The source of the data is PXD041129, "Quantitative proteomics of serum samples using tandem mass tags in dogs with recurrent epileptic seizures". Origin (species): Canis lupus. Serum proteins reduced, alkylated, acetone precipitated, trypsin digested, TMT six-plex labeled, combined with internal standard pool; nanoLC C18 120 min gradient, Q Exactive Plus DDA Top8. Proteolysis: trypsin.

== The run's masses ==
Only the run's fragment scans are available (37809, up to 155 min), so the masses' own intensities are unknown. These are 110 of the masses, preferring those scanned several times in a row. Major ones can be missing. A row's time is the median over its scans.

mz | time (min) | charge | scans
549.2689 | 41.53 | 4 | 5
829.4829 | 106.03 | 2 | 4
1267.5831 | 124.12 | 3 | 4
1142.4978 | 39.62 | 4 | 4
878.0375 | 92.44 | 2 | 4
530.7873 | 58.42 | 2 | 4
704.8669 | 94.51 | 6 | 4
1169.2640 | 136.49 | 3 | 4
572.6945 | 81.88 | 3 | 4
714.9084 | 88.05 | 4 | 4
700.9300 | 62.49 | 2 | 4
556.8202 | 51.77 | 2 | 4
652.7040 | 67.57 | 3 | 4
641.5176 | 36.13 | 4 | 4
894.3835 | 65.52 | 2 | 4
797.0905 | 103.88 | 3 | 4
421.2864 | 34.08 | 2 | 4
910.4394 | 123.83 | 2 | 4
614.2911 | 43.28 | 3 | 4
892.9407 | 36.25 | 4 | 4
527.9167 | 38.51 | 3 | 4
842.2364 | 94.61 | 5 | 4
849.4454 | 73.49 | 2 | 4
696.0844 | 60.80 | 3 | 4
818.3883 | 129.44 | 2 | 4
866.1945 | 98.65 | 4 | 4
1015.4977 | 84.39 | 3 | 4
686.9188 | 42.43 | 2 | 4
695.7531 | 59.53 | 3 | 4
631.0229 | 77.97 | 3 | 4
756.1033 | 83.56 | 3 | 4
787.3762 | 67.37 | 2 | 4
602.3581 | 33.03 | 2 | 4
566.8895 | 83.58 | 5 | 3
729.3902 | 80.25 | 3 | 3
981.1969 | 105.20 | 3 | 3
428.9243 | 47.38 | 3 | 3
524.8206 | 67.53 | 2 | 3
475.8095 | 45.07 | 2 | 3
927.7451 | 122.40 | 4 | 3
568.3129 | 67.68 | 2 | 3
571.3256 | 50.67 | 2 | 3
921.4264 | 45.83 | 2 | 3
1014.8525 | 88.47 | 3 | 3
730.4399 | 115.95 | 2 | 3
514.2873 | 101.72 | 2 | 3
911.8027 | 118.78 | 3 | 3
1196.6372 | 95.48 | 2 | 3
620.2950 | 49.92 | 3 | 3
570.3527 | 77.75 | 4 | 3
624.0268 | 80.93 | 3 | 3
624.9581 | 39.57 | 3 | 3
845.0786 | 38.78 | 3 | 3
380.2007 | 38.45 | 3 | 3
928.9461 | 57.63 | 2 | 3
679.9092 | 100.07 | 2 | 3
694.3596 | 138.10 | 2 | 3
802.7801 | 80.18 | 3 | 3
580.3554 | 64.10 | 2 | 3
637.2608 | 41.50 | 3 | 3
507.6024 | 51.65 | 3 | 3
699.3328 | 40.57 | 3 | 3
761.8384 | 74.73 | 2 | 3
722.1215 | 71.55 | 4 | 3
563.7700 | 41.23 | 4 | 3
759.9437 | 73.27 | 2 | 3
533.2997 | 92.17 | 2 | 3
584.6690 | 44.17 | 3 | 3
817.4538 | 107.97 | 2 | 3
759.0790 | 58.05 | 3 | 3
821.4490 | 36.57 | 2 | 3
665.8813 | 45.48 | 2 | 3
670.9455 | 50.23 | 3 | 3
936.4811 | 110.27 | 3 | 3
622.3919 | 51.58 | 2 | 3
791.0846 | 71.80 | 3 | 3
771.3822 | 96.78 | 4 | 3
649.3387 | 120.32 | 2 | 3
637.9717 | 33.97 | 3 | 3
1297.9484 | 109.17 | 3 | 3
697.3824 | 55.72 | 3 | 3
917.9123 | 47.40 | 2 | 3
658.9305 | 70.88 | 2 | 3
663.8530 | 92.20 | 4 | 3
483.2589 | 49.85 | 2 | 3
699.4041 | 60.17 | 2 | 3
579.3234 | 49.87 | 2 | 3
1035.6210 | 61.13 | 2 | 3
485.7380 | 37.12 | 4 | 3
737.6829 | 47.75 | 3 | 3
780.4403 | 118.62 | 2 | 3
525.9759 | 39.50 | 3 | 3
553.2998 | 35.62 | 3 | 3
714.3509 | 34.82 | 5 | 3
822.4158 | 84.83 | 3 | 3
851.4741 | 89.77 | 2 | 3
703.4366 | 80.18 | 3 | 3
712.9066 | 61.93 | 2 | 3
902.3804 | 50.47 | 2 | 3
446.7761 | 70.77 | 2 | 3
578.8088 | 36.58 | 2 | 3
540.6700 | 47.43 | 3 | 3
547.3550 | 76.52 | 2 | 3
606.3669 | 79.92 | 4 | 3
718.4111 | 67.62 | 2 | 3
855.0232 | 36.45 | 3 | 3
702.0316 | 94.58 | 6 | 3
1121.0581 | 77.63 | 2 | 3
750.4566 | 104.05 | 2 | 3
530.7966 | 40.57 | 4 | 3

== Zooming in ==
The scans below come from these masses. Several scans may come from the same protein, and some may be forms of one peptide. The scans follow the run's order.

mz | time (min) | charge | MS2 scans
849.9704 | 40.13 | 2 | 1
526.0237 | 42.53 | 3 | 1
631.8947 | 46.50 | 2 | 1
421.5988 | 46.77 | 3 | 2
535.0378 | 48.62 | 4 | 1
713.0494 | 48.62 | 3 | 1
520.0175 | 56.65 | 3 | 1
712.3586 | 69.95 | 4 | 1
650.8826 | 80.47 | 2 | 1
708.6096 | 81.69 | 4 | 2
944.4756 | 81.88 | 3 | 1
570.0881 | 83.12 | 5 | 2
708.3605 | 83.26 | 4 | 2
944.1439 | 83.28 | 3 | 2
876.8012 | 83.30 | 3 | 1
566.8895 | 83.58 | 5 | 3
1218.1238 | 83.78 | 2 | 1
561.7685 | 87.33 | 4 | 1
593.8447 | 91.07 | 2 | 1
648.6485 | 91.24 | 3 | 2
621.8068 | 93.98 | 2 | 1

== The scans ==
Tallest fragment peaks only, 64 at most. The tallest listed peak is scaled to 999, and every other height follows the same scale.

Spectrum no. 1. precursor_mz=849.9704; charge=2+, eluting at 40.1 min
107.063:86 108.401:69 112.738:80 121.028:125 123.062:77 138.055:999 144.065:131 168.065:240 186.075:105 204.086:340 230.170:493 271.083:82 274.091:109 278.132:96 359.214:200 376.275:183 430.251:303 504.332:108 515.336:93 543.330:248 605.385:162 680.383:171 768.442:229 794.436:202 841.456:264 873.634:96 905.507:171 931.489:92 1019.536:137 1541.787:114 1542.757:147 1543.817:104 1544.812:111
Annotation: tag ion 230.170 | b1+ 359.214 | y1+ 376.275 | b2+ 430.251 | y2+ 504.332 | a3+ 515.336 | b3+ 543.330 | y3+ 605.385 | b4+ 680.383 | y4+ 768.442 | b5+ 794.436 | precursor-NH3++ 841.456 | y5+ 905.507 | b6+ 931.489 | y6+ 1019.536
Matches:
  [TMT6plex]-EALHNHYTQK[TMT6plex] (confidence 99%)

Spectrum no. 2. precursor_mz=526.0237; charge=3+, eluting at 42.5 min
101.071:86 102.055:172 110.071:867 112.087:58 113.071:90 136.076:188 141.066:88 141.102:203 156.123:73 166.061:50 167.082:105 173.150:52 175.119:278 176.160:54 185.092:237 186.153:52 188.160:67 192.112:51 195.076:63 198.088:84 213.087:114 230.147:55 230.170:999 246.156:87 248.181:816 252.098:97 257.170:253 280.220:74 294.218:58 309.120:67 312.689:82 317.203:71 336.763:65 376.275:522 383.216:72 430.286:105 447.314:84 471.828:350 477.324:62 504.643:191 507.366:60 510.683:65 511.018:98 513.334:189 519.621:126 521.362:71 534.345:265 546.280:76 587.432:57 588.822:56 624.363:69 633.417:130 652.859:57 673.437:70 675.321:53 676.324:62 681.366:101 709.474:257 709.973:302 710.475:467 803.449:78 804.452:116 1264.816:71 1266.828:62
Annotation: R-NH3 immonium 112.087 | tag ion 230.170 | b1++ 294.218 | y1+ 376.275 | y2-NH3+ 430.286 | y2+ 447.314 | b1+ 587.432 | y4+ 633.417
Matches:
  [TMT6plex]-K[TMT6plex]ISRSVAK[TMT6plex] (confidence 50%)

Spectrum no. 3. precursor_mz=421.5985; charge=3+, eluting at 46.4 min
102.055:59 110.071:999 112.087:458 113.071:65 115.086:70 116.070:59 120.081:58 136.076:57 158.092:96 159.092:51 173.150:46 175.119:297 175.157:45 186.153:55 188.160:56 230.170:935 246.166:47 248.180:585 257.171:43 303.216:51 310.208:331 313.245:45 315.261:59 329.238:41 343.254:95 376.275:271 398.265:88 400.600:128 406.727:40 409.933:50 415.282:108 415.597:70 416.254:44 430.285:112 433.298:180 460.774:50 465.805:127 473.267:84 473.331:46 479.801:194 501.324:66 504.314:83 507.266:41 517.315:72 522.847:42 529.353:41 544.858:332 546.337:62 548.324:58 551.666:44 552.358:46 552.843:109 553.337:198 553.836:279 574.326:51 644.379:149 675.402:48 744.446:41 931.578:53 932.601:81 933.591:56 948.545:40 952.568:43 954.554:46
Annotation: R-NH3 immonium 112.087 | y1-NH3+ 158.092 | y1+ 175.119 | tag ion 230.170 | y3++ 310.208 | a1+ 315.261 | b1+ 343.254 | precursor-H2O+++ 415.597 | b2+ 430.285 | y6++ 460.774 | b5++ 501.324 | b3+ 529.353 | b4+ 644.379
Matches:
  [TMT6plex]-LSVDK[TMT6plex]SR (confidence 98%)

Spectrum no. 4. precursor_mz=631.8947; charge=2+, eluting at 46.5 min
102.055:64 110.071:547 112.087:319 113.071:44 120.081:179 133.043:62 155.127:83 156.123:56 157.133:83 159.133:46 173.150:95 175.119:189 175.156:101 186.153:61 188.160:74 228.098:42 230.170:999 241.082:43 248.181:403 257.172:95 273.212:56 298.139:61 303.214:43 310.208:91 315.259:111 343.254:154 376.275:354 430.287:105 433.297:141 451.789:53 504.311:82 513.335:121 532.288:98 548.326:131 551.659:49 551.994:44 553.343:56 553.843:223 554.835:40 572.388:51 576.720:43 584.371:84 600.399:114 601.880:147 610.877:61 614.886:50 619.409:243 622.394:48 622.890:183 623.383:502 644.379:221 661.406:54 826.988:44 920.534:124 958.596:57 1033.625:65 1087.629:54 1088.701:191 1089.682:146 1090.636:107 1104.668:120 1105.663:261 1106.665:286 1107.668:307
Same neutral mass as scan 3, in a different charge state and at about the same time. Shared peaks include that scan's b1+, b2+, b4+ and y1+.
Annotation: R-NH3 immonium 112.087 | y1+ 175.119 | tag ion 230.170 | a1+ 315.259 | b1+ 343.254 | b2+ 430.287 | y3+ 619.409 | precursor-H2O++ 622.890 | precursor-NH3++ 623.383 | b4+ 644.379 | y6+ 920.534
Matches:
  [TMT6plex]-LSVDK[TMT6plex]SR (confidence 80%)

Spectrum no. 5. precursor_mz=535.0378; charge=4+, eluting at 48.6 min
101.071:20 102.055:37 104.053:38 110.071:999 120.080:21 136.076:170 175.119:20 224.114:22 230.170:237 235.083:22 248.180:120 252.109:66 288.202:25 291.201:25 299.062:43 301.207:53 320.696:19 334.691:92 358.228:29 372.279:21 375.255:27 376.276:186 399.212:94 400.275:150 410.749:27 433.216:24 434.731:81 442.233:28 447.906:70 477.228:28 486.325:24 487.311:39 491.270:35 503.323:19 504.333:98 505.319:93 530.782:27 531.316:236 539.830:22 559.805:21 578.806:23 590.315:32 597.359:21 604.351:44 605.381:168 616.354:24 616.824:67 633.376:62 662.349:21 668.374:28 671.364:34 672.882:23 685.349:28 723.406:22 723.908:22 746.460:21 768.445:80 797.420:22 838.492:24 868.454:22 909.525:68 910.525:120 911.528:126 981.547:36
Against scan 1, the neutral mass is about 438.20 Da heavier. Recurring here: that scan's y1+, y2+, y3+ and y4+. Shifted by that mass: scan 1's b1+ to 797.420 (b5+ here), b2+ to 868.454 (b6+ here), b3+ to 981.547 (b7+ here).
Annotation: Q immonium 101.071 | E immonium 102.055 | M immonium 104.053 | H immonium 110.071 | Y immonium 136.076 | internal-HN-CO 224.114 | tag ion 230.170 | internal-HN 252.109 | b1+ 301.207 | b4++ 334.691 | a2+ 372.279 | y1+ 376.276 | b5++ 399.212 | b2+ 400.275 | b6++ 434.731 | y2-H2O+ 486.325 | y2-NH3+ 487.311 | b7++ 491.270 | a3+ 503.323 | y2+ 504.333 | precursor-NH3++++ 530.782 | b3+ 531.316 | b8++ 559.805 | y7++ 578.806 | y3+ 605.381 | b9++ 616.824 | y9-NH3++ 662.349 | b4+ 668.374 | b10++ 685.349 | y4+ 768.445 | b5+ 797.420 | b6+ 868.454 | b7+ 981.547
Matches:
  [TMT6plex]-AVMHEALHNHYTQK[TMT6plex] (confidence 99%)

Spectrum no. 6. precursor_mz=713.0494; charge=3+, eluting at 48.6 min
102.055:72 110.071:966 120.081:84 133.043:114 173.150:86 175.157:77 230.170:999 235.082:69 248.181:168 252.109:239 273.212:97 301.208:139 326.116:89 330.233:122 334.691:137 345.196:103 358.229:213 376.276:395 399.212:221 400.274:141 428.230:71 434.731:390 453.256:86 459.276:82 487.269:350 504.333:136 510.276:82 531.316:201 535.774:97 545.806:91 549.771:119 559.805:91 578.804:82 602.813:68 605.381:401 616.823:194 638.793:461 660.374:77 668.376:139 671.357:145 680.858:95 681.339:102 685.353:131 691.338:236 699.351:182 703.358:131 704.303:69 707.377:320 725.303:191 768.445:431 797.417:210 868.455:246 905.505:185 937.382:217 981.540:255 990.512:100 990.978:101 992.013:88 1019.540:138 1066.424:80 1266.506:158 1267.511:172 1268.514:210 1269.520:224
Same neutral mass as scan 5, in a different charge state and at about the same time. Shared peaks include that scan's b8++, b9++, b10++, y1+, y2+, y3+, y4+ and y7++.
Annotation: E immonium 102.055 | H immonium 110.071 | tag ion 230.170 | internal-HN 252.109 | a1+ 273.212 | b1+ 301.208 | b4++ 334.691 | y1+ 376.276 | b5++ 399.212 | b2+ 400.274 | b6++ 434.731 | y5++ 453.256 | y2+ 504.333 | y6++ 510.276 | b3+ 531.316 | b8++ 559.805 | y7++ 578.804 | y3+ 605.381 | b9++ 616.823 | b4+ 668.376 | b10++ 685.353 | precursor-NH3+++ 707.377 | y4+ 768.445 | b5+ 797.417 | b6+ 868.455 | y5+ 905.505 | b7+ 981.540 | y6+ 1019.540
Matches:
  [TMT6plex]-AVMHEALHNHYTQK[TMT6plex] (confidence 99%)

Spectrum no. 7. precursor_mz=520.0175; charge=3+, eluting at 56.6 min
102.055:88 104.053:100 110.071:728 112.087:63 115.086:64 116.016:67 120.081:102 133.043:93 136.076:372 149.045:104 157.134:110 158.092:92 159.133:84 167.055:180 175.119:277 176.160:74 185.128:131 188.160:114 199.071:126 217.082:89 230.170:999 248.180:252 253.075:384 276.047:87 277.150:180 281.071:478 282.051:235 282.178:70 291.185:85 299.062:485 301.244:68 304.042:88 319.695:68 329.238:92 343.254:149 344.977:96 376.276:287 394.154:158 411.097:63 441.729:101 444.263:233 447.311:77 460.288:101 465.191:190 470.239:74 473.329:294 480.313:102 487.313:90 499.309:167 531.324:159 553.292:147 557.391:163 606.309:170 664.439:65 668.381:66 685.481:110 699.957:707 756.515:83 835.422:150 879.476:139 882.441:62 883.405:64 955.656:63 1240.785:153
Annotation: no assignments
Matches: no peptide assigned

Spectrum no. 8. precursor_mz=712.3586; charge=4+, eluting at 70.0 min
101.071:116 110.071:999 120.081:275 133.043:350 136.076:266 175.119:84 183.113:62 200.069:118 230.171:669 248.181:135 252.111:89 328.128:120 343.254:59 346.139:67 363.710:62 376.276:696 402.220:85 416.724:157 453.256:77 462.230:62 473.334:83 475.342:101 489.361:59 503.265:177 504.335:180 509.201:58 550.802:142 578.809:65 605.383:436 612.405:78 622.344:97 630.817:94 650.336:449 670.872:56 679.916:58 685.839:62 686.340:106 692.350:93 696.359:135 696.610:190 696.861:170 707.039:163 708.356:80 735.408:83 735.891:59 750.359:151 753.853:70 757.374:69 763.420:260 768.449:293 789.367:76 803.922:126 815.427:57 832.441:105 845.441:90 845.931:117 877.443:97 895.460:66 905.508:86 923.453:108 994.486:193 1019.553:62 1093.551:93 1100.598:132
Relative to scan 6, this peptide measures about 709.28 Da heavier. Recurring here: that scan's y1+, y2+, y3+, y4+, y5+, y5++, y6+ and y7++. Shifted by that mass, divided by the ion's charge: that scan's b5++ to 753.853 (b11++ here), b6++ to 789.367 (b12++ here).
Annotation: Q immonium 101.071 | H immonium 110.071 | F immonium 120.081 | C(cam) immonium 133.043 | Y immonium 136.076 | tag ion 230.171 | internal-HN 252.111 | y1+ 376.276 | b2+ 402.220 | y5++ 453.256 | b3+ 503.265 | y2+ 504.335 | y7++ 578.809 | y3+ 605.383 | a4+ 622.344 | b4+ 650.336 | y9++ 670.872 | precursor-CH4SO++++ 696.359 | precursor-CH4SO++++ M+1 696.610 | precursor-CH4SO++++ M+2 696.861 | b11++ 753.853 | b5+ 763.420 | y4+ 768.449 | b12++ 789.367 | y11++ 803.922 | y12-CH4SO++ 845.441 | y12++ 877.443 | a6+ 895.460 | y5+ 905.508 | b6+ 923.453 | b7+ 994.486 | y6+ 1019.553 | b8+ 1093.551
Matches:
  [TMT6plex]-GDTFIC[Carbamidomethyl]AVM[Oxidation]HEALHNHYTQK[TMT6plex] (confidence 99%)

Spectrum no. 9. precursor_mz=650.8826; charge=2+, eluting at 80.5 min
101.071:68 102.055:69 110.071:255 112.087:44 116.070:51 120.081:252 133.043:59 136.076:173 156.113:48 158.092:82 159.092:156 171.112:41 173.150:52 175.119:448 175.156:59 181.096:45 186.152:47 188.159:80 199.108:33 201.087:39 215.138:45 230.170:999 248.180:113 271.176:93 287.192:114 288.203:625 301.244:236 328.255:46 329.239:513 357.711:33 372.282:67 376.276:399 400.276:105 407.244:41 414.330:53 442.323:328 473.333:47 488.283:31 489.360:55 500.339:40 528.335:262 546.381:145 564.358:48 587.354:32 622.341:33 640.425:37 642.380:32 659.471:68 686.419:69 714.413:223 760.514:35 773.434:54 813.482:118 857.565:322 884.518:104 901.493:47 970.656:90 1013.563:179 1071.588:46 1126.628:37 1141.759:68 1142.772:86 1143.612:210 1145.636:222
Annotation: Q immonium 101.071 | W immonium 159.092 | tag ion 230.170 | b1+ 287.192 | a2+ 372.282 | b2+ 400.276 | y4+ 488.283 | a3+ 500.339 | b3+ 528.335 | y5+ 587.354 | a4+ 686.419 | b4+ 714.413 | y6+ 773.434 | b5+ 813.482 | b6+ 884.518 | y7+ 901.493
Matches:
  [TMT6plex]-GLQWVAVIW (confidence 99%)

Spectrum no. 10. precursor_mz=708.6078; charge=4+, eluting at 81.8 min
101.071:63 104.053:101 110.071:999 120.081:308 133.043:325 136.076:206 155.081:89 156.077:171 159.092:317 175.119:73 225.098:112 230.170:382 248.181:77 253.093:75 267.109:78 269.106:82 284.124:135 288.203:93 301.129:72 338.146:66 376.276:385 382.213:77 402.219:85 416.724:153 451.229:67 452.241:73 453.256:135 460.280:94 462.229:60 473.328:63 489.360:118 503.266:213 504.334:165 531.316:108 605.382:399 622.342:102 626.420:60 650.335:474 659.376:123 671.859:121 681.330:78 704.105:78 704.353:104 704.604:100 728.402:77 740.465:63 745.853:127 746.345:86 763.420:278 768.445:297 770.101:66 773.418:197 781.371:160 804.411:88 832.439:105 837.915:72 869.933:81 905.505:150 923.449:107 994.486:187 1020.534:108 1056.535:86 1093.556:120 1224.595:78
Relative to scan 8, this peptide measures about 15.00 Da lighter. The peaks in common include scan 8's b7+, b8+, y1+, y2+, y3+, y4+, y5+ and y5++. Moved by the same mass, divided by the ion's charge: scan 8's y12++ to 869.933.
Annotation: Q immonium 101.071 | M immonium 104.053 | H immonium 110.071 | F immonium 120.081 | C(cam) immonium 133.043 | Y immonium 136.076 | internal-HN[Deamidated]-CO 225.098 | tag ion 230.170 | internal-HN[Deamidated] 253.093 | internal-HE 267.109 | internal-MH 269.106 | internal-HY 301.129 | internal-HEA 338.146 | y1+ 376.276 | b2+ 402.219 | internal-HEAL 451.229 | y5++ 453.256 | b3+ 503.266 | y2+ 504.334 | y3+ 605.382 | a4+ 622.342 | b4+ 650.335 | b10++ 681.330 | precursor-H2O++++ 704.105 | precursor-NH3++++ 704.353 | precursor-NH3++++ M+1 704.604 | b11++ 745.853 | b5+ 763.420 | y4+ 768.445 | b12++ 781.371 | y11++ 804.411 | b13++ 837.915 | y12++ 869.933 | y5+ 905.505 | b6+ 923.449 | b7+ 994.486 | y6+ 1020.534 | b8+ 1093.556 | b9+ 1224.595
Matches:
  [TMT6plex]-GDTFIC[Carbamidomethyl]AVMHEALHN[Deamidated]HYTQK[TMT6plex] (confidence 99%)

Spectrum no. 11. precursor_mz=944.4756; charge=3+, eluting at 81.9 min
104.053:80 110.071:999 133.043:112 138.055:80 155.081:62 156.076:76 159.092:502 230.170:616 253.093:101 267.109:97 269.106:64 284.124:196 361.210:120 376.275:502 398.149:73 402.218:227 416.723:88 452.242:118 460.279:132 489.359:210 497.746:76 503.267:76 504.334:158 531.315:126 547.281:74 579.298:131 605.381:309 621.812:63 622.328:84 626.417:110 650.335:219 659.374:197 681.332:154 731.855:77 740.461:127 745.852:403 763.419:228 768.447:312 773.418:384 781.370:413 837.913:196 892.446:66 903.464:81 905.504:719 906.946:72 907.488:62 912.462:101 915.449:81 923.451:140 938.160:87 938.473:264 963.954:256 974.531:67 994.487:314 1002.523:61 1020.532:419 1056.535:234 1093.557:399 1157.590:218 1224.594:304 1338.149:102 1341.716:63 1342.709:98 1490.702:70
Same neutral mass as scan 10, at another charge and at about the same time. The peaks in common include that scan's b12++, b13++, y1+, y2+, y3+, y4+, y5+ and y6+.
Annotation: M immonium 104.053 | H immonium 110.071 | C(cam) immonium 133.043 | tag ion 230.170 | internal-HN[Deamidated] 253.093 | internal-HE 267.109 | internal-MH 269.106 | y1+ 376.275 | internal-MHE 398.149 | b2+ 402.218 | b3+ 503.267 | y2+ 504.334 | y7++ 579.298 | y3+ 605.381 | b4+ 650.335 | b10++ 681.332 | b11++ 745.852 | b5+ 763.419 | y4+ 768.447 | b12++ 781.370 | b13++ 837.913 | y5+ 905.504 | b6+ 923.451 | precursor-H2O+++ 938.473 | b15++ 963.954 | b7+ 994.487 | y6-H2O+ 1002.523 | y6+ 1020.532 | b8+ 1093.557 | y7+ 1157.590 | b9+ 1224.594 | y9+ 1341.716 | y9+ M+1 1342.709 | b11+ 1490.702
Matches:
  [TMT6plex]-GDTFIC[Carbamidomethyl]AVMHEALHN[Deamidated]HYTQK[TMT6plex] (confidence 99%)

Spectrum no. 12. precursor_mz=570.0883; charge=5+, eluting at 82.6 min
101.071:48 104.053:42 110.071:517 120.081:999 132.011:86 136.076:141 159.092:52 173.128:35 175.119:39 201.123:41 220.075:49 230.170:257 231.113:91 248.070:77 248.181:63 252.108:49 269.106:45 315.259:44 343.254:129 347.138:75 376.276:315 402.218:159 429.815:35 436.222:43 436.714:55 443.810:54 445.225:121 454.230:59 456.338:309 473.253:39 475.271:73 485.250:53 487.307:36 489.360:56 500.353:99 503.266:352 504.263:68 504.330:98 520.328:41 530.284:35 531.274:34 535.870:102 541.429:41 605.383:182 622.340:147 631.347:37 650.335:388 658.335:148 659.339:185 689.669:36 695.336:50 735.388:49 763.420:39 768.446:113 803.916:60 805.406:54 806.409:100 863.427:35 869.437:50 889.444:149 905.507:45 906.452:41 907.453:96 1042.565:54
The same neutral mass as scan 8, at another charge, but 13 min later. The peaks in common include that scan's b4+, b5+, y1+, y2+, y3+, y4+, y5+ and y11++.
Annotation: Q immonium 101.071 | M immonium 104.053 | H immonium 110.071 | F immonium 120.081 | Y immonium 136.076 | tag ion 230.170 | internal-HN 252.108 | y1+ 376.276 | b2+ 402.218 | a3+ 475.271 | y2-NH3+ 487.307 | b3+ 503.266 | y2+ 504.330 | y3+ 605.383 | a4+ 622.340 | b4+ 650.335 | y15+++ 695.336 | y10++ 735.388 | b5+ 763.420 | y4+ 768.446 | y11++ 803.916 | y5+ 905.507
Matches:
  [TMT6plex]-GDTFIC[Carbamidomethyl]AVM[Oxidation]HEALHNHYTQK[TMT6plex] (confidence 99%)

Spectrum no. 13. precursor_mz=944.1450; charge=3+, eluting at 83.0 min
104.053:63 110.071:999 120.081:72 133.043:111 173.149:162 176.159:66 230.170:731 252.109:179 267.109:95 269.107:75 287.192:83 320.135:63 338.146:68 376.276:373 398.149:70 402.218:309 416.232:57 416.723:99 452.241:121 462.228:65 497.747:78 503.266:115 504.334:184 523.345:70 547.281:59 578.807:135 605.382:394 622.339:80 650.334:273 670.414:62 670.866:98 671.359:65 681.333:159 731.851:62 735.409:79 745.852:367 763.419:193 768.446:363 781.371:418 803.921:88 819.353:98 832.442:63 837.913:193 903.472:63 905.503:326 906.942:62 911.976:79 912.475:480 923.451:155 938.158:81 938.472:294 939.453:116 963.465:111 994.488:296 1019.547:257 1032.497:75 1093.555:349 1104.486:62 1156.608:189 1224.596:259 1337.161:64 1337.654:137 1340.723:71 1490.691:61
Compared with scan 10, this peptide measures about 0.99 Da lighter. The peaks in common include scan 10's b11++, b12++, b13++, y1+, y2+, y3+, y4+ and y5+. Shifted by that mass, divided by the ion's charge: that scan's y6+ to 1019.547, y11++ to 803.921.
Annotation: M immonium 104.053 | H immonium 110.071 | F immonium 120.081 | C(cam) immonium 133.043 | tag ion 230.170 | internal-HN 252.109 | internal-HE 267.109 | internal-MH 269.107 | b1+ 287.192 | internal-HEA-H2O 320.135 | internal-HEA 338.146 | y1+ 376.276 | internal-MHE 398.149 | b2+ 402.218 | b3+ 503.266 | y2+ 504.334 | y7++ 578.807 | y3+ 605.382 | a4+ 622.339 | b4+ 650.334 | y9++ 670.866 | b10++ 681.333 | b11++ 745.852 | b5+ 763.419 | y4+ 768.446 | b12++ 781.371 | y11++ 803.921 | b13++ 837.913 | y5+ 905.503 | b6+ 923.451 | precursor-NH3+++ 938.472 | b15++ 963.465 | b7+ 994.488 | y6+ 1019.547 | b8+ 1093.555 | y7+ 1156.608 | b9+ 1224.596 | y9+ 1340.723 | b11+ 1490.691
Matches:
  [TMT6plex]-GDTFIC[Carbamidomethyl]AVMHEALHNHYTQK[TMT6plex] (confidence 99%)

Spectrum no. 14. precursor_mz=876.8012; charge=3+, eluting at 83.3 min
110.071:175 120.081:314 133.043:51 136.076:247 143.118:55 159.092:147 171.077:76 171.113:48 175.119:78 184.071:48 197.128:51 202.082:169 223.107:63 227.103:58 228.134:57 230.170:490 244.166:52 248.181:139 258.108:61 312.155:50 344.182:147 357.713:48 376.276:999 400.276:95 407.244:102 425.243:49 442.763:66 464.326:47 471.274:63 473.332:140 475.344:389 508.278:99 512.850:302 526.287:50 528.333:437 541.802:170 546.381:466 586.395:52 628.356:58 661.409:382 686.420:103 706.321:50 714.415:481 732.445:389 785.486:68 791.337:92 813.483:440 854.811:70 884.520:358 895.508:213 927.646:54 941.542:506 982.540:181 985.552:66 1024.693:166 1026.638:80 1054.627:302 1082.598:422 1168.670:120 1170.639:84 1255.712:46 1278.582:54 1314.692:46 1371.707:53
Annotation: Y immonium 136.076 | internal-VA-CO 143.118 | W immonium 159.092 | internal-VA 171.113 | internal-NS-H2O 184.071 | internal-NS 202.082 | internal-IN 228.134 | tag ion 230.170 | internal-ADA 258.108 | y1+ 376.276 | b2+ 400.276 | y2+ 475.344 | b3+ 528.333 | y3+ 546.381 | y4+ 661.409 | a4+ 686.420 | b4+ 714.415 | y5+ 732.445 | a5+ 785.486 | b5+ 813.483 | b6+ 884.520 | y6+ 895.508 | b7+ 941.542 | y7+ 982.540 | a8+ 1026.638 | b8+ 1054.627 | b9+ 1168.670 | b10+ 1255.712 | y12+ 1371.707
Matches:
  [TMT6plex]-GLQWVAGINSGGSSTSYADAVK[TMT6plex] picked at isotope +2 (confidence 99%)

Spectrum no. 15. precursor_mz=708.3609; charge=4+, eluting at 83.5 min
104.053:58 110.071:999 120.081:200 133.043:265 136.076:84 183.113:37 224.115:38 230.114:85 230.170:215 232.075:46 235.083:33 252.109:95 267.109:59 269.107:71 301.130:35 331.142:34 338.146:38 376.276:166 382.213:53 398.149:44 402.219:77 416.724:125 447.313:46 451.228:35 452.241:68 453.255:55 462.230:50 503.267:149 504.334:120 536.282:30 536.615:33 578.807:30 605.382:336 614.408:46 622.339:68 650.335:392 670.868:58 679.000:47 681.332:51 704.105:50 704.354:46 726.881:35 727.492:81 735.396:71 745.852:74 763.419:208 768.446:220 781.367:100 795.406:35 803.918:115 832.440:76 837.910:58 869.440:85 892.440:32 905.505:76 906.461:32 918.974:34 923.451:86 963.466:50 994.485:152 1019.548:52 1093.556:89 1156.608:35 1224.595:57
Same neutral mass as scan 13, in a different charge state and at about the same time. Recurring here: that scan's y3+, y4+, y5+, y6+, y7+, y7++, y9++ and y11++.
Annotation: M immonium 104.053 | H immonium 110.071 | F immonium 120.081 | C(cam) immonium 133.043 | Y immonium 136.076 | internal-HN-CO 224.115 | internal-TQ 230.114 | tag ion 230.170 | internal-C[Carbamidomethyl]A 232.075 | internal-HN 252.109 | internal-HE 267.109 | internal-MH 269.107 | internal-HY 301.130 | internal-C[Carbamidomethyl]AV 331.142 | internal-HEA 338.146 | y1+ 376.276 | internal-MHE 398.149 | b2+ 402.219 | internal-HEAL 451.228 | y5++ 453.255 | b3+ 503.267 | y2+ 504.334 | y11+++ 536.282 | y11+++ M+1 536.615 | y7++ 578.807 | y3+ 605.382 | a4+ 622.339 | b4+ 650.335 | y9++ 670.868 | b10++ 681.332 | precursor-NH3++++ 704.105 | precursor-NH3++++ M+1 704.354 | y10-NH3++ 726.881 | y10++ 735.396 | b11++ 745.852 | b5+ 763.419 | y4+ 768.446 | b12++ 781.367 | y11-NH3++ 795.406 | y11++ 803.918 | b13++ 837.910 | y12++ 869.440 | y5+ 905.505 | y13++ 918.974 | b6+ 923.451 | b15++ 963.466 | b7+ 994.485 | y6+ 1019.548 | b8+ 1093.556 | y7+ 1156.608 | b9+ 1224.595
Matches:
  [TMT6plex]-GDTFIC[Carbamidomethyl]AVMHEALHNHYTQK[TMT6plex] (confidence 99%)

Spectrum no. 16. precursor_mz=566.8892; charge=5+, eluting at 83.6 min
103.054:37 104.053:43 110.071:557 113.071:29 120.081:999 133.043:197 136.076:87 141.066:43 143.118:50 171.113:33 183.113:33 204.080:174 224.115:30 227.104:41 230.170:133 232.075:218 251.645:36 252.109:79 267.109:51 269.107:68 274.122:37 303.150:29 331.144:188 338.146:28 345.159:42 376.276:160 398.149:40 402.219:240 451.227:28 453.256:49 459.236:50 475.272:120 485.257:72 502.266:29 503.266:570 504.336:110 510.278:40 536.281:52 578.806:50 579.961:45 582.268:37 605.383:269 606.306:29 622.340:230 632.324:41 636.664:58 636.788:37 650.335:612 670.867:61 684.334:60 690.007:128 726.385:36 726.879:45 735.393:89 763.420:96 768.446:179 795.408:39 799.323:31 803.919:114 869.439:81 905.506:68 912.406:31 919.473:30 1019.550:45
The same neutral mass as scan 13, in a different charge state. Shared peaks include that scan's y2+, y3+, y4+, y5+, y6+, y7++, y9++ and y11++.
Annotation: M immonium 104.053 | H immonium 110.071 | F immonium 120.081 | C(cam) immonium 133.043 | Y immonium 136.076 | internal-AV-CO 143.118 | internal-AV 171.113 | internal-C[Carbamidomethyl]A-CO 204.080 | internal-HN-CO 224.115 | tag ion 230.170 | internal-C[Carbamidomethyl]A 232.075 | internal-HN 252.109 | internal-HE 267.109 | internal-MH 269.107 | internal-IC[Carbamidomethyl] 274.122 | internal-C[Carbamidomethyl]AV 331.144 | internal-HEA 338.146 | internal-IC[Carbamidomethyl]A 345.159 | y1+ 376.276 | internal-MHE 398.149 | b2+ 402.219 | internal-HEAL 451.227 | y5++ 453.256 | a3+ 475.272 | b3-H2O+ 485.257 | b3+ 503.266 | y2+ 504.336 | y6++ 510.278 | y11+++ 536.281 | y7++ 578.806 | y12+++ 579.961 | y3+ 605.383 | a4+ 622.340 | b4-H2O+ 632.324 | y14+++ 636.664 | b4+ 650.335 | y9++ 670.867 | y15+++ 690.007 | y10-H2O++ 726.385 | y10-NH3++ 726.879 | y10++ 735.393 | b5+ 763.420 | y4+ 768.446 | y11-NH3++ 795.408 | y11++ 803.919 | y12++ 869.439 | y5+ 905.506 | y6+ 1019.550
Matches:
  [TMT6plex]-GDTFIC[Carbamidomethyl]AVMHEALHNHYTQK[TMT6plex] (confidence 99%)

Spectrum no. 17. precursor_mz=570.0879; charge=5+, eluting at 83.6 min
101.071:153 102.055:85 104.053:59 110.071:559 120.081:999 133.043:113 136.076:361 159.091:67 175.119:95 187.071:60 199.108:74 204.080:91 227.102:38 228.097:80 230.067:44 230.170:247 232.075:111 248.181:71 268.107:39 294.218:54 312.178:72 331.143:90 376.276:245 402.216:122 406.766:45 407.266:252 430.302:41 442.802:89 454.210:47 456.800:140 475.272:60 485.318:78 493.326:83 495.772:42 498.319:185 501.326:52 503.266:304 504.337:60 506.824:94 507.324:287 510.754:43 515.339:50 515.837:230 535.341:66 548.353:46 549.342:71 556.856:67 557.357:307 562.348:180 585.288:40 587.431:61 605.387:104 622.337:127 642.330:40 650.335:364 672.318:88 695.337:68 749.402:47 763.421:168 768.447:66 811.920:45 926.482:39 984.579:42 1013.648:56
The same precursor as scan 12. The peaks in common include that scan's b3+, b4+, b5+, y1+, y2+, y3+, y4+ and y15+++.
Annotation: Q immonium 101.071 | E immonium 102.055 | M immonium 104.053 | H immonium 110.071 | F immonium 120.081 | C(cam) immonium 133.043 | Y immonium 136.076 | internal-C[Carbamidomethyl]A-CO 204.080 | tag ion 230.170 | internal-C[Carbamidomethyl]A 232.075 | internal-C[Carbamidomethyl]AV 331.143 | y1+ 376.276 | b2+ 402.216 | a3+ 475.272 | b3+ 503.266 | y2+ 504.337 | y12+++ 585.288 | y3+ 605.387 | a4+ 622.337 | b4+ 650.335 | y15+++ 695.337 | b5+ 763.421 | y4+ 768.447
Matches:
  [TMT6plex]-GDTFIC[Carbamidomethyl]AVM[Oxidation]HEALHNHYTQK[TMT6plex] (confidence 80%)

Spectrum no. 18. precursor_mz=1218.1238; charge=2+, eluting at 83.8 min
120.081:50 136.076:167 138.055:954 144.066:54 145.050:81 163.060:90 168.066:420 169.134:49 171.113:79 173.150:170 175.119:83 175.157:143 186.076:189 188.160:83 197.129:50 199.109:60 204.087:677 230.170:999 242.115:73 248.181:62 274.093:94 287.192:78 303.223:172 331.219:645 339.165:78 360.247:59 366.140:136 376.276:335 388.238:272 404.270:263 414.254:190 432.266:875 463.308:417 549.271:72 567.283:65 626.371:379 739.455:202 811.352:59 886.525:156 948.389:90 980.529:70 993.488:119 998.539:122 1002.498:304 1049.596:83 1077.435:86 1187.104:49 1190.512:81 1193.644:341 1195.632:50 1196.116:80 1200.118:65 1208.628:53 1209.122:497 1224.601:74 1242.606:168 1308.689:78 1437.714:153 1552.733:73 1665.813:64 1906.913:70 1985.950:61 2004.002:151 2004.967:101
Annotation: F immonium 120.081 | Y immonium 136.076 | internal-TP-CO 171.113 | internal-TP 199.109 | tag ion 230.170 | internal-P[Oxidation]Q 242.115 | a1+ 303.223 | b1+ 331.219 | internal-PP[Oxidation]Q 339.165 | y1+ 376.276 | a2+ 404.270 | b2-H2O+ 414.254 | b2+ 432.266 | y2+ 463.308 | y3+ 626.371 | y4+ 739.455 | y5+ 886.525 | b7-H2O+ 980.529 | y15-H2O++ 993.488 | b7+ 998.539 | y15++ 1002.498 | y6+ 1049.596 | y8+ 1193.644 | precursor-H2O++ 1209.122 | b9-H2O+ 1224.601 | b9+ 1242.606 | y10+ 1437.714 | y11+ 1552.733 | y12+ 1665.813 | y14+ 1906.913 | y15-H2O+ 1985.950 | y15+ 2004.002
Matches:
  [TMT6plex]-TTPP[Oxidation]QLDEDGSYFLYSK[TMT6plex] (confidence 50%)
  [TMT6plex]-TTP[Oxidation]PQLDEDGSYFLYSK[TMT6plex] (confidence 25%)

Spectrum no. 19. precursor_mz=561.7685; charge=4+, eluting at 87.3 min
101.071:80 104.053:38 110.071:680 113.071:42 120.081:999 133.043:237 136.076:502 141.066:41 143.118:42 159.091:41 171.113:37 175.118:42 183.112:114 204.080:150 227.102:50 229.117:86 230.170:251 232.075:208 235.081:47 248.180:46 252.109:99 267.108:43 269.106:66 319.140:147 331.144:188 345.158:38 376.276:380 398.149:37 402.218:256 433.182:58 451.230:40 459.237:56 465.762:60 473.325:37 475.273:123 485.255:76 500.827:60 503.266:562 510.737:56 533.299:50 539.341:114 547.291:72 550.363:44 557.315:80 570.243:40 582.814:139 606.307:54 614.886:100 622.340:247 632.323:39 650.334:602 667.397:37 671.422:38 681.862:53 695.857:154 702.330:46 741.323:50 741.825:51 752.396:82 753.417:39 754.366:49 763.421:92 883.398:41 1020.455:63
Against scan 16, this peptide measures about 586.36 Da lighter. Shared peaks include that scan's b2+, b3+, b4+ and b5+. Shifted by that mass, divided by the ion's charge: scan 16's y5+ to 319.140 (y2+ here), y6+ to 433.182 (y3+ here), y11++ to 510.737 (y8++ here).
Annotation: M immonium 104.053 | H immonium 110.071 | F immonium 120.081 | C(cam) immonium 133.043 | Y immonium 136.076 | internal-AV-CO 143.118 | internal-AV 171.113 | internal-C[Carbamidomethyl]A-CO 204.080 | tag ion 230.170 | internal-C[Carbamidomethyl]A 232.075 | internal-HN 252.109 | internal-HE 267.108 | internal-MH 269.106 | y2+ 319.140 | internal-C[Carbamidomethyl]AV 331.144 | internal-IC[Carbamidomethyl]A 345.158 | internal-MHE 398.149 | b2+ 402.218 | y3+ 433.182 | internal-HEAL 451.230 | a3+ 475.273 | b3-H2O+ 485.255 | b3+ 503.266 | y8++ 510.737 | y4+ 570.243 | a4+ 622.340 | b4-H2O+ 632.323 | b4+ 650.334 | y12++ 741.323 | y12++ M+1 741.825 | y6+ 754.366 | b5+ 763.421 | y7+ 883.398 | y8+ 1020.455
Matches:
  [TMT6plex]-GDTFIC[Carbamidomethyl]AVMHEALHNHY (confidence 99%)

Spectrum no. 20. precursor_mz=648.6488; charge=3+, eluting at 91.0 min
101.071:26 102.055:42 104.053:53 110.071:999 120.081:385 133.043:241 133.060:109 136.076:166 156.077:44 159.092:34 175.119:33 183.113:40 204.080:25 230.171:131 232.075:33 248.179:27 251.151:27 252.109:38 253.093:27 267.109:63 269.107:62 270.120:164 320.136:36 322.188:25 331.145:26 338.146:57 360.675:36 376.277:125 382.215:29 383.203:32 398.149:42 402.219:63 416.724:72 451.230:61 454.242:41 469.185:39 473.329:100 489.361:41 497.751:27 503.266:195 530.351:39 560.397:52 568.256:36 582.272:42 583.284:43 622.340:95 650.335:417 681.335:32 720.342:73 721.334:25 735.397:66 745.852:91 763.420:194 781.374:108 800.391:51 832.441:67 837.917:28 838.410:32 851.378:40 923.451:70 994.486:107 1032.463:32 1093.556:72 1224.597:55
Against scan 19, the neutral mass is about 300.12 Da lighter. Shared peaks include that scan's b2+, b3+, b4+ and b5+. Shifted by that mass: scan 19's y3+ to 133.060 (y1+ here), y4+ to 270.120 (y2+ here), y6+ to 454.242 (y4+ here), y7+ to 583.284 (y5+ here), y8+ to 720.342 (y6+ here).
Annotation: E immonium 102.055 | M immonium 104.053 | H immonium 110.071 | F immonium 120.081 | C(cam) immonium 133.043 | y1+ 133.060 | internal-C[Carbamidomethyl]A-CO 204.080 | tag ion 230.171 | internal-C[Carbamidomethyl]A 232.075 | internal-LH 251.151 | y2-H2O+ 252.109 | y2-NH3+ 253.093 | internal-HE 267.109 | internal-MH 269.107 | y2+ 270.120 | internal-HEA-H2O 320.136 | internal-ALH 322.188 | internal-C[Carbamidomethyl]AV 331.145 | internal-HEA 338.146 | y6++ 360.675 | y3+ 383.203 | internal-MHE 398.149 | b2+ 402.219 | internal-HEAL 451.230 | y4+ 454.242 | internal-MHEA 469.185 | b3+ 503.266 | y5+ 583.284 | a4+ 622.340 | b4+ 650.335 | b10++ 681.335 | y6+ 720.342 | y12++ 721.334 | b11++ 745.852 | b5+ 763.420 | b12++ 781.374 | b13++ 837.917 | y7+ 851.378 | b6+ 923.451 | b7+ 994.486 | b8+ 1093.556 | b9+ 1224.597
Matches:
  [TMT6plex]-GDTFIC[Carbamidomethyl]AVMHEALHN (confidence 99%)

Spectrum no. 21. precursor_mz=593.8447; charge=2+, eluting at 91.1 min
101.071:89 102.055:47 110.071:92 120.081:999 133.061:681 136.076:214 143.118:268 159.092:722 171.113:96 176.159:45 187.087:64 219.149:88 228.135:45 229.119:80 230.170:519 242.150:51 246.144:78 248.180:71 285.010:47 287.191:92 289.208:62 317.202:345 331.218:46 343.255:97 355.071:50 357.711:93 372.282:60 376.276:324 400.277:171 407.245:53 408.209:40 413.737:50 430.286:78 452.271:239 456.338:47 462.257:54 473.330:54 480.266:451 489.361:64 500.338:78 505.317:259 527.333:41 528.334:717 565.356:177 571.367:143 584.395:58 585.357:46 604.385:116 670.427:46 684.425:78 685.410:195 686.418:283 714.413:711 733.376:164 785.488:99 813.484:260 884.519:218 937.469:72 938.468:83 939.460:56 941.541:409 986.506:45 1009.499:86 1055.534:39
Annotation: Q immonium 101.071 | y1+ 133.061 | W immonium 159.092 | y2-H2O+ 228.135 | y2-NH3+ 229.119 | tag ion 230.170 | internal-AGI 242.150 | y2+ 246.144 | b1+ 287.191 | a2+ 372.282 | b2+ 400.277 | a3+ 500.338 | b3+ 528.334 | a4+ 686.418 | b4+ 714.413 | a5+ 785.488 | b5+ 813.484 | b6+ 884.519 | b7+ 941.541
Matches:
  [TMT6plex]-GLQWVAGIN (confidence 99%)

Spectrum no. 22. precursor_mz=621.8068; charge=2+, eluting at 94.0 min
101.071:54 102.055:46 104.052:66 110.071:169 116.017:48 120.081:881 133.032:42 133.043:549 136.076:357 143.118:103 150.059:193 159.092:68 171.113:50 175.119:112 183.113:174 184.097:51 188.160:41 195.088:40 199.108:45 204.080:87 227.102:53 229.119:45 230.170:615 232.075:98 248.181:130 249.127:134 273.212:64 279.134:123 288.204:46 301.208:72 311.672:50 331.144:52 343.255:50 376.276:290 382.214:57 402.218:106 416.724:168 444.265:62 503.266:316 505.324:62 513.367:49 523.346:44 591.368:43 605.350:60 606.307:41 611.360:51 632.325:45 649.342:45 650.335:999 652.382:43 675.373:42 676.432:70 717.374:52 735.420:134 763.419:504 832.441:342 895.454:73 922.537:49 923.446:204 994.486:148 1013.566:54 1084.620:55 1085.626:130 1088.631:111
Compared with scan 20, the neutral mass is about 701.33 Da lighter. Recurring here: that scan's b2+, b3+, b4+, b5+, b6+ and b7+. Moved by the same mass: that scan's y7+ to 150.059 (y1+ here).
Annotation: M immonium 104.052 | F immonium 120.081 | C(cam) immonium 133.043 | y1+ 150.059 | tag ion 230.170 | y2+ 249.127 | internal-C[Carbamidomethyl]AV 331.144 | b2+ 402.218 | b3+ 503.266 | b4-H2O+ 632.325 | b4+ 650.335 | a5+ 735.420 | b5+ 763.419 | a6+ 895.454 | b6+ 923.446 | b7+ 994.486
Matches:
  [TMT6plex]-GDTFIC[Carbamidomethyl]AVM (confidence 99%)

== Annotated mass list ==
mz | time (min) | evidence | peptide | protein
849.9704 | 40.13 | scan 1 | [TMT6plex]-EALHNHYTQK[TMT6plex] | Ig-like domain-containing protein (A0A8I3NT93)
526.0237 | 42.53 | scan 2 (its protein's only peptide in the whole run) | [TMT6plex]-K[TMT6plex]ISRSVAK[TMT6plex] (uncertain) | GDP-mannose 4,6 dehydratase (A0A8C0Z137), if the peptide is right (rests on one peptide)
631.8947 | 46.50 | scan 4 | [TMT6plex]-LSVDK[TMT6plex]SR (uncertain) | Ig-like domain-containing protein (A0A8I3NT93), if the peptide is right
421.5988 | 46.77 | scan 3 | [TMT6plex]-LSVDK[TMT6plex]SR | Ig-like domain-containing protein (A0A8I3NT93)
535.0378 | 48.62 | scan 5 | [TMT6plex]-AVMHEALHNHYTQK[TMT6plex] | Ig-like domain-containing protein (A0A8I3NT93)
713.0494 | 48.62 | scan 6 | [TMT6plex]-AVMHEALHNHYTQK[TMT6plex] | Ig-like domain-containing protein (A0A8I3NT93)
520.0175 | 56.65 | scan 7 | unassigned | -
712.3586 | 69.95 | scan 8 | [TMT6plex]-GDTFIC[Carbamidomethyl]AVM[Oxidation]HEALHNHYTQK[TMT6plex] | Ig-like domain-containing protein (A0A8I3NT93)
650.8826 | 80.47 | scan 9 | [TMT6plex]-GLQWVAVIW | Ig-like domain-containing protein (A0A8C0NBT7)
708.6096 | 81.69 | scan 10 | [TMT6plex]-GDTFIC[Carbamidomethyl]AVMHEALHN[Deamidated]HYTQK[TMT6plex] | Ig-like domain-containing protein (A0A8I3NT93)
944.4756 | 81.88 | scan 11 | [TMT6plex]-GDTFIC[Carbamidomethyl]AVMHEALHN[Deamidated]HYTQK[TMT6plex] | Ig-like domain-containing protein (A0A8I3NT93)
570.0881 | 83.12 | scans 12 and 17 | [TMT6plex]-GDTFIC[Carbamidomethyl]AVM[Oxidation]HEALHNHYTQK[TMT6plex] | Ig-like domain-containing protein (A0A8I3NT93)
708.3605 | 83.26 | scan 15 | [TMT6plex]-GDTFIC[Carbamidomethyl]AVMHEALHNHYTQK[TMT6plex] | Ig-like domain-containing protein (A0A8I3NT93)
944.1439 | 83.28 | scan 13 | [TMT6plex]-GDTFIC[Carbamidomethyl]AVMHEALHNHYTQK[TMT6plex] | Ig-like domain-containing protein (A0A8I3NT93)
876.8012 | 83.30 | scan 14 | [TMT6plex]-GLQWVAGINSGGSSTSYADAVK[TMT6plex] picked at isotope +2 | Ig-like domain-containing protein (A0A8C0M6M9)
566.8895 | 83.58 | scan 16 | [TMT6plex]-GDTFIC[Carbamidomethyl]AVMHEALHNHYTQK[TMT6plex] | Ig-like domain-containing protein (A0A8I3NT93)
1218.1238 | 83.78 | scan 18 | [TMT6plex]-TTPP[Oxidation]QLDEDGSYFLYSK[TMT6plex] (only a guess) | Ig-like domain-containing protein (A0A8I3NT93), if the peptide is right
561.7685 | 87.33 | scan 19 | [TMT6plex]-GDTFIC[Carbamidomethyl]AVMHEALHNHY | Ig-like domain-containing protein (A0A8I3NT93)
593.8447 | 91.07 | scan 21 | [TMT6plex]-GLQWVAGIN | Ig-like domain-containing protein (A0A8C0M6M9)
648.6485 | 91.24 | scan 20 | [TMT6plex]-GDTFIC[Carbamidomethyl]AVMHEALHN | Ig-like domain-containing protein (A0A8I3NT93)
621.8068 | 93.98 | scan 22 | [TMT6plex]-GDTFIC[Carbamidomethyl]AVM | Ig-like domain-containing protein (A0A8I3NT93)

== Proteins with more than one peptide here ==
- Scans 1, 3, 5, 6, 8, 10, 11, 12, 13, 15, 16, 19, 20 and 22: 7 peptides of Ig-like domain-containing protein (A0A8I3NT93). These scans cover residues 429-435 and 439-458 of its 466 residues. Scans 4, 17 and 18 may belong here too.
- Scans 14 and 21: 2 peptides of Ig-like domain-containing protein (A0A8C0M6M9). These scans cover residues 44-65 of its 108 residues.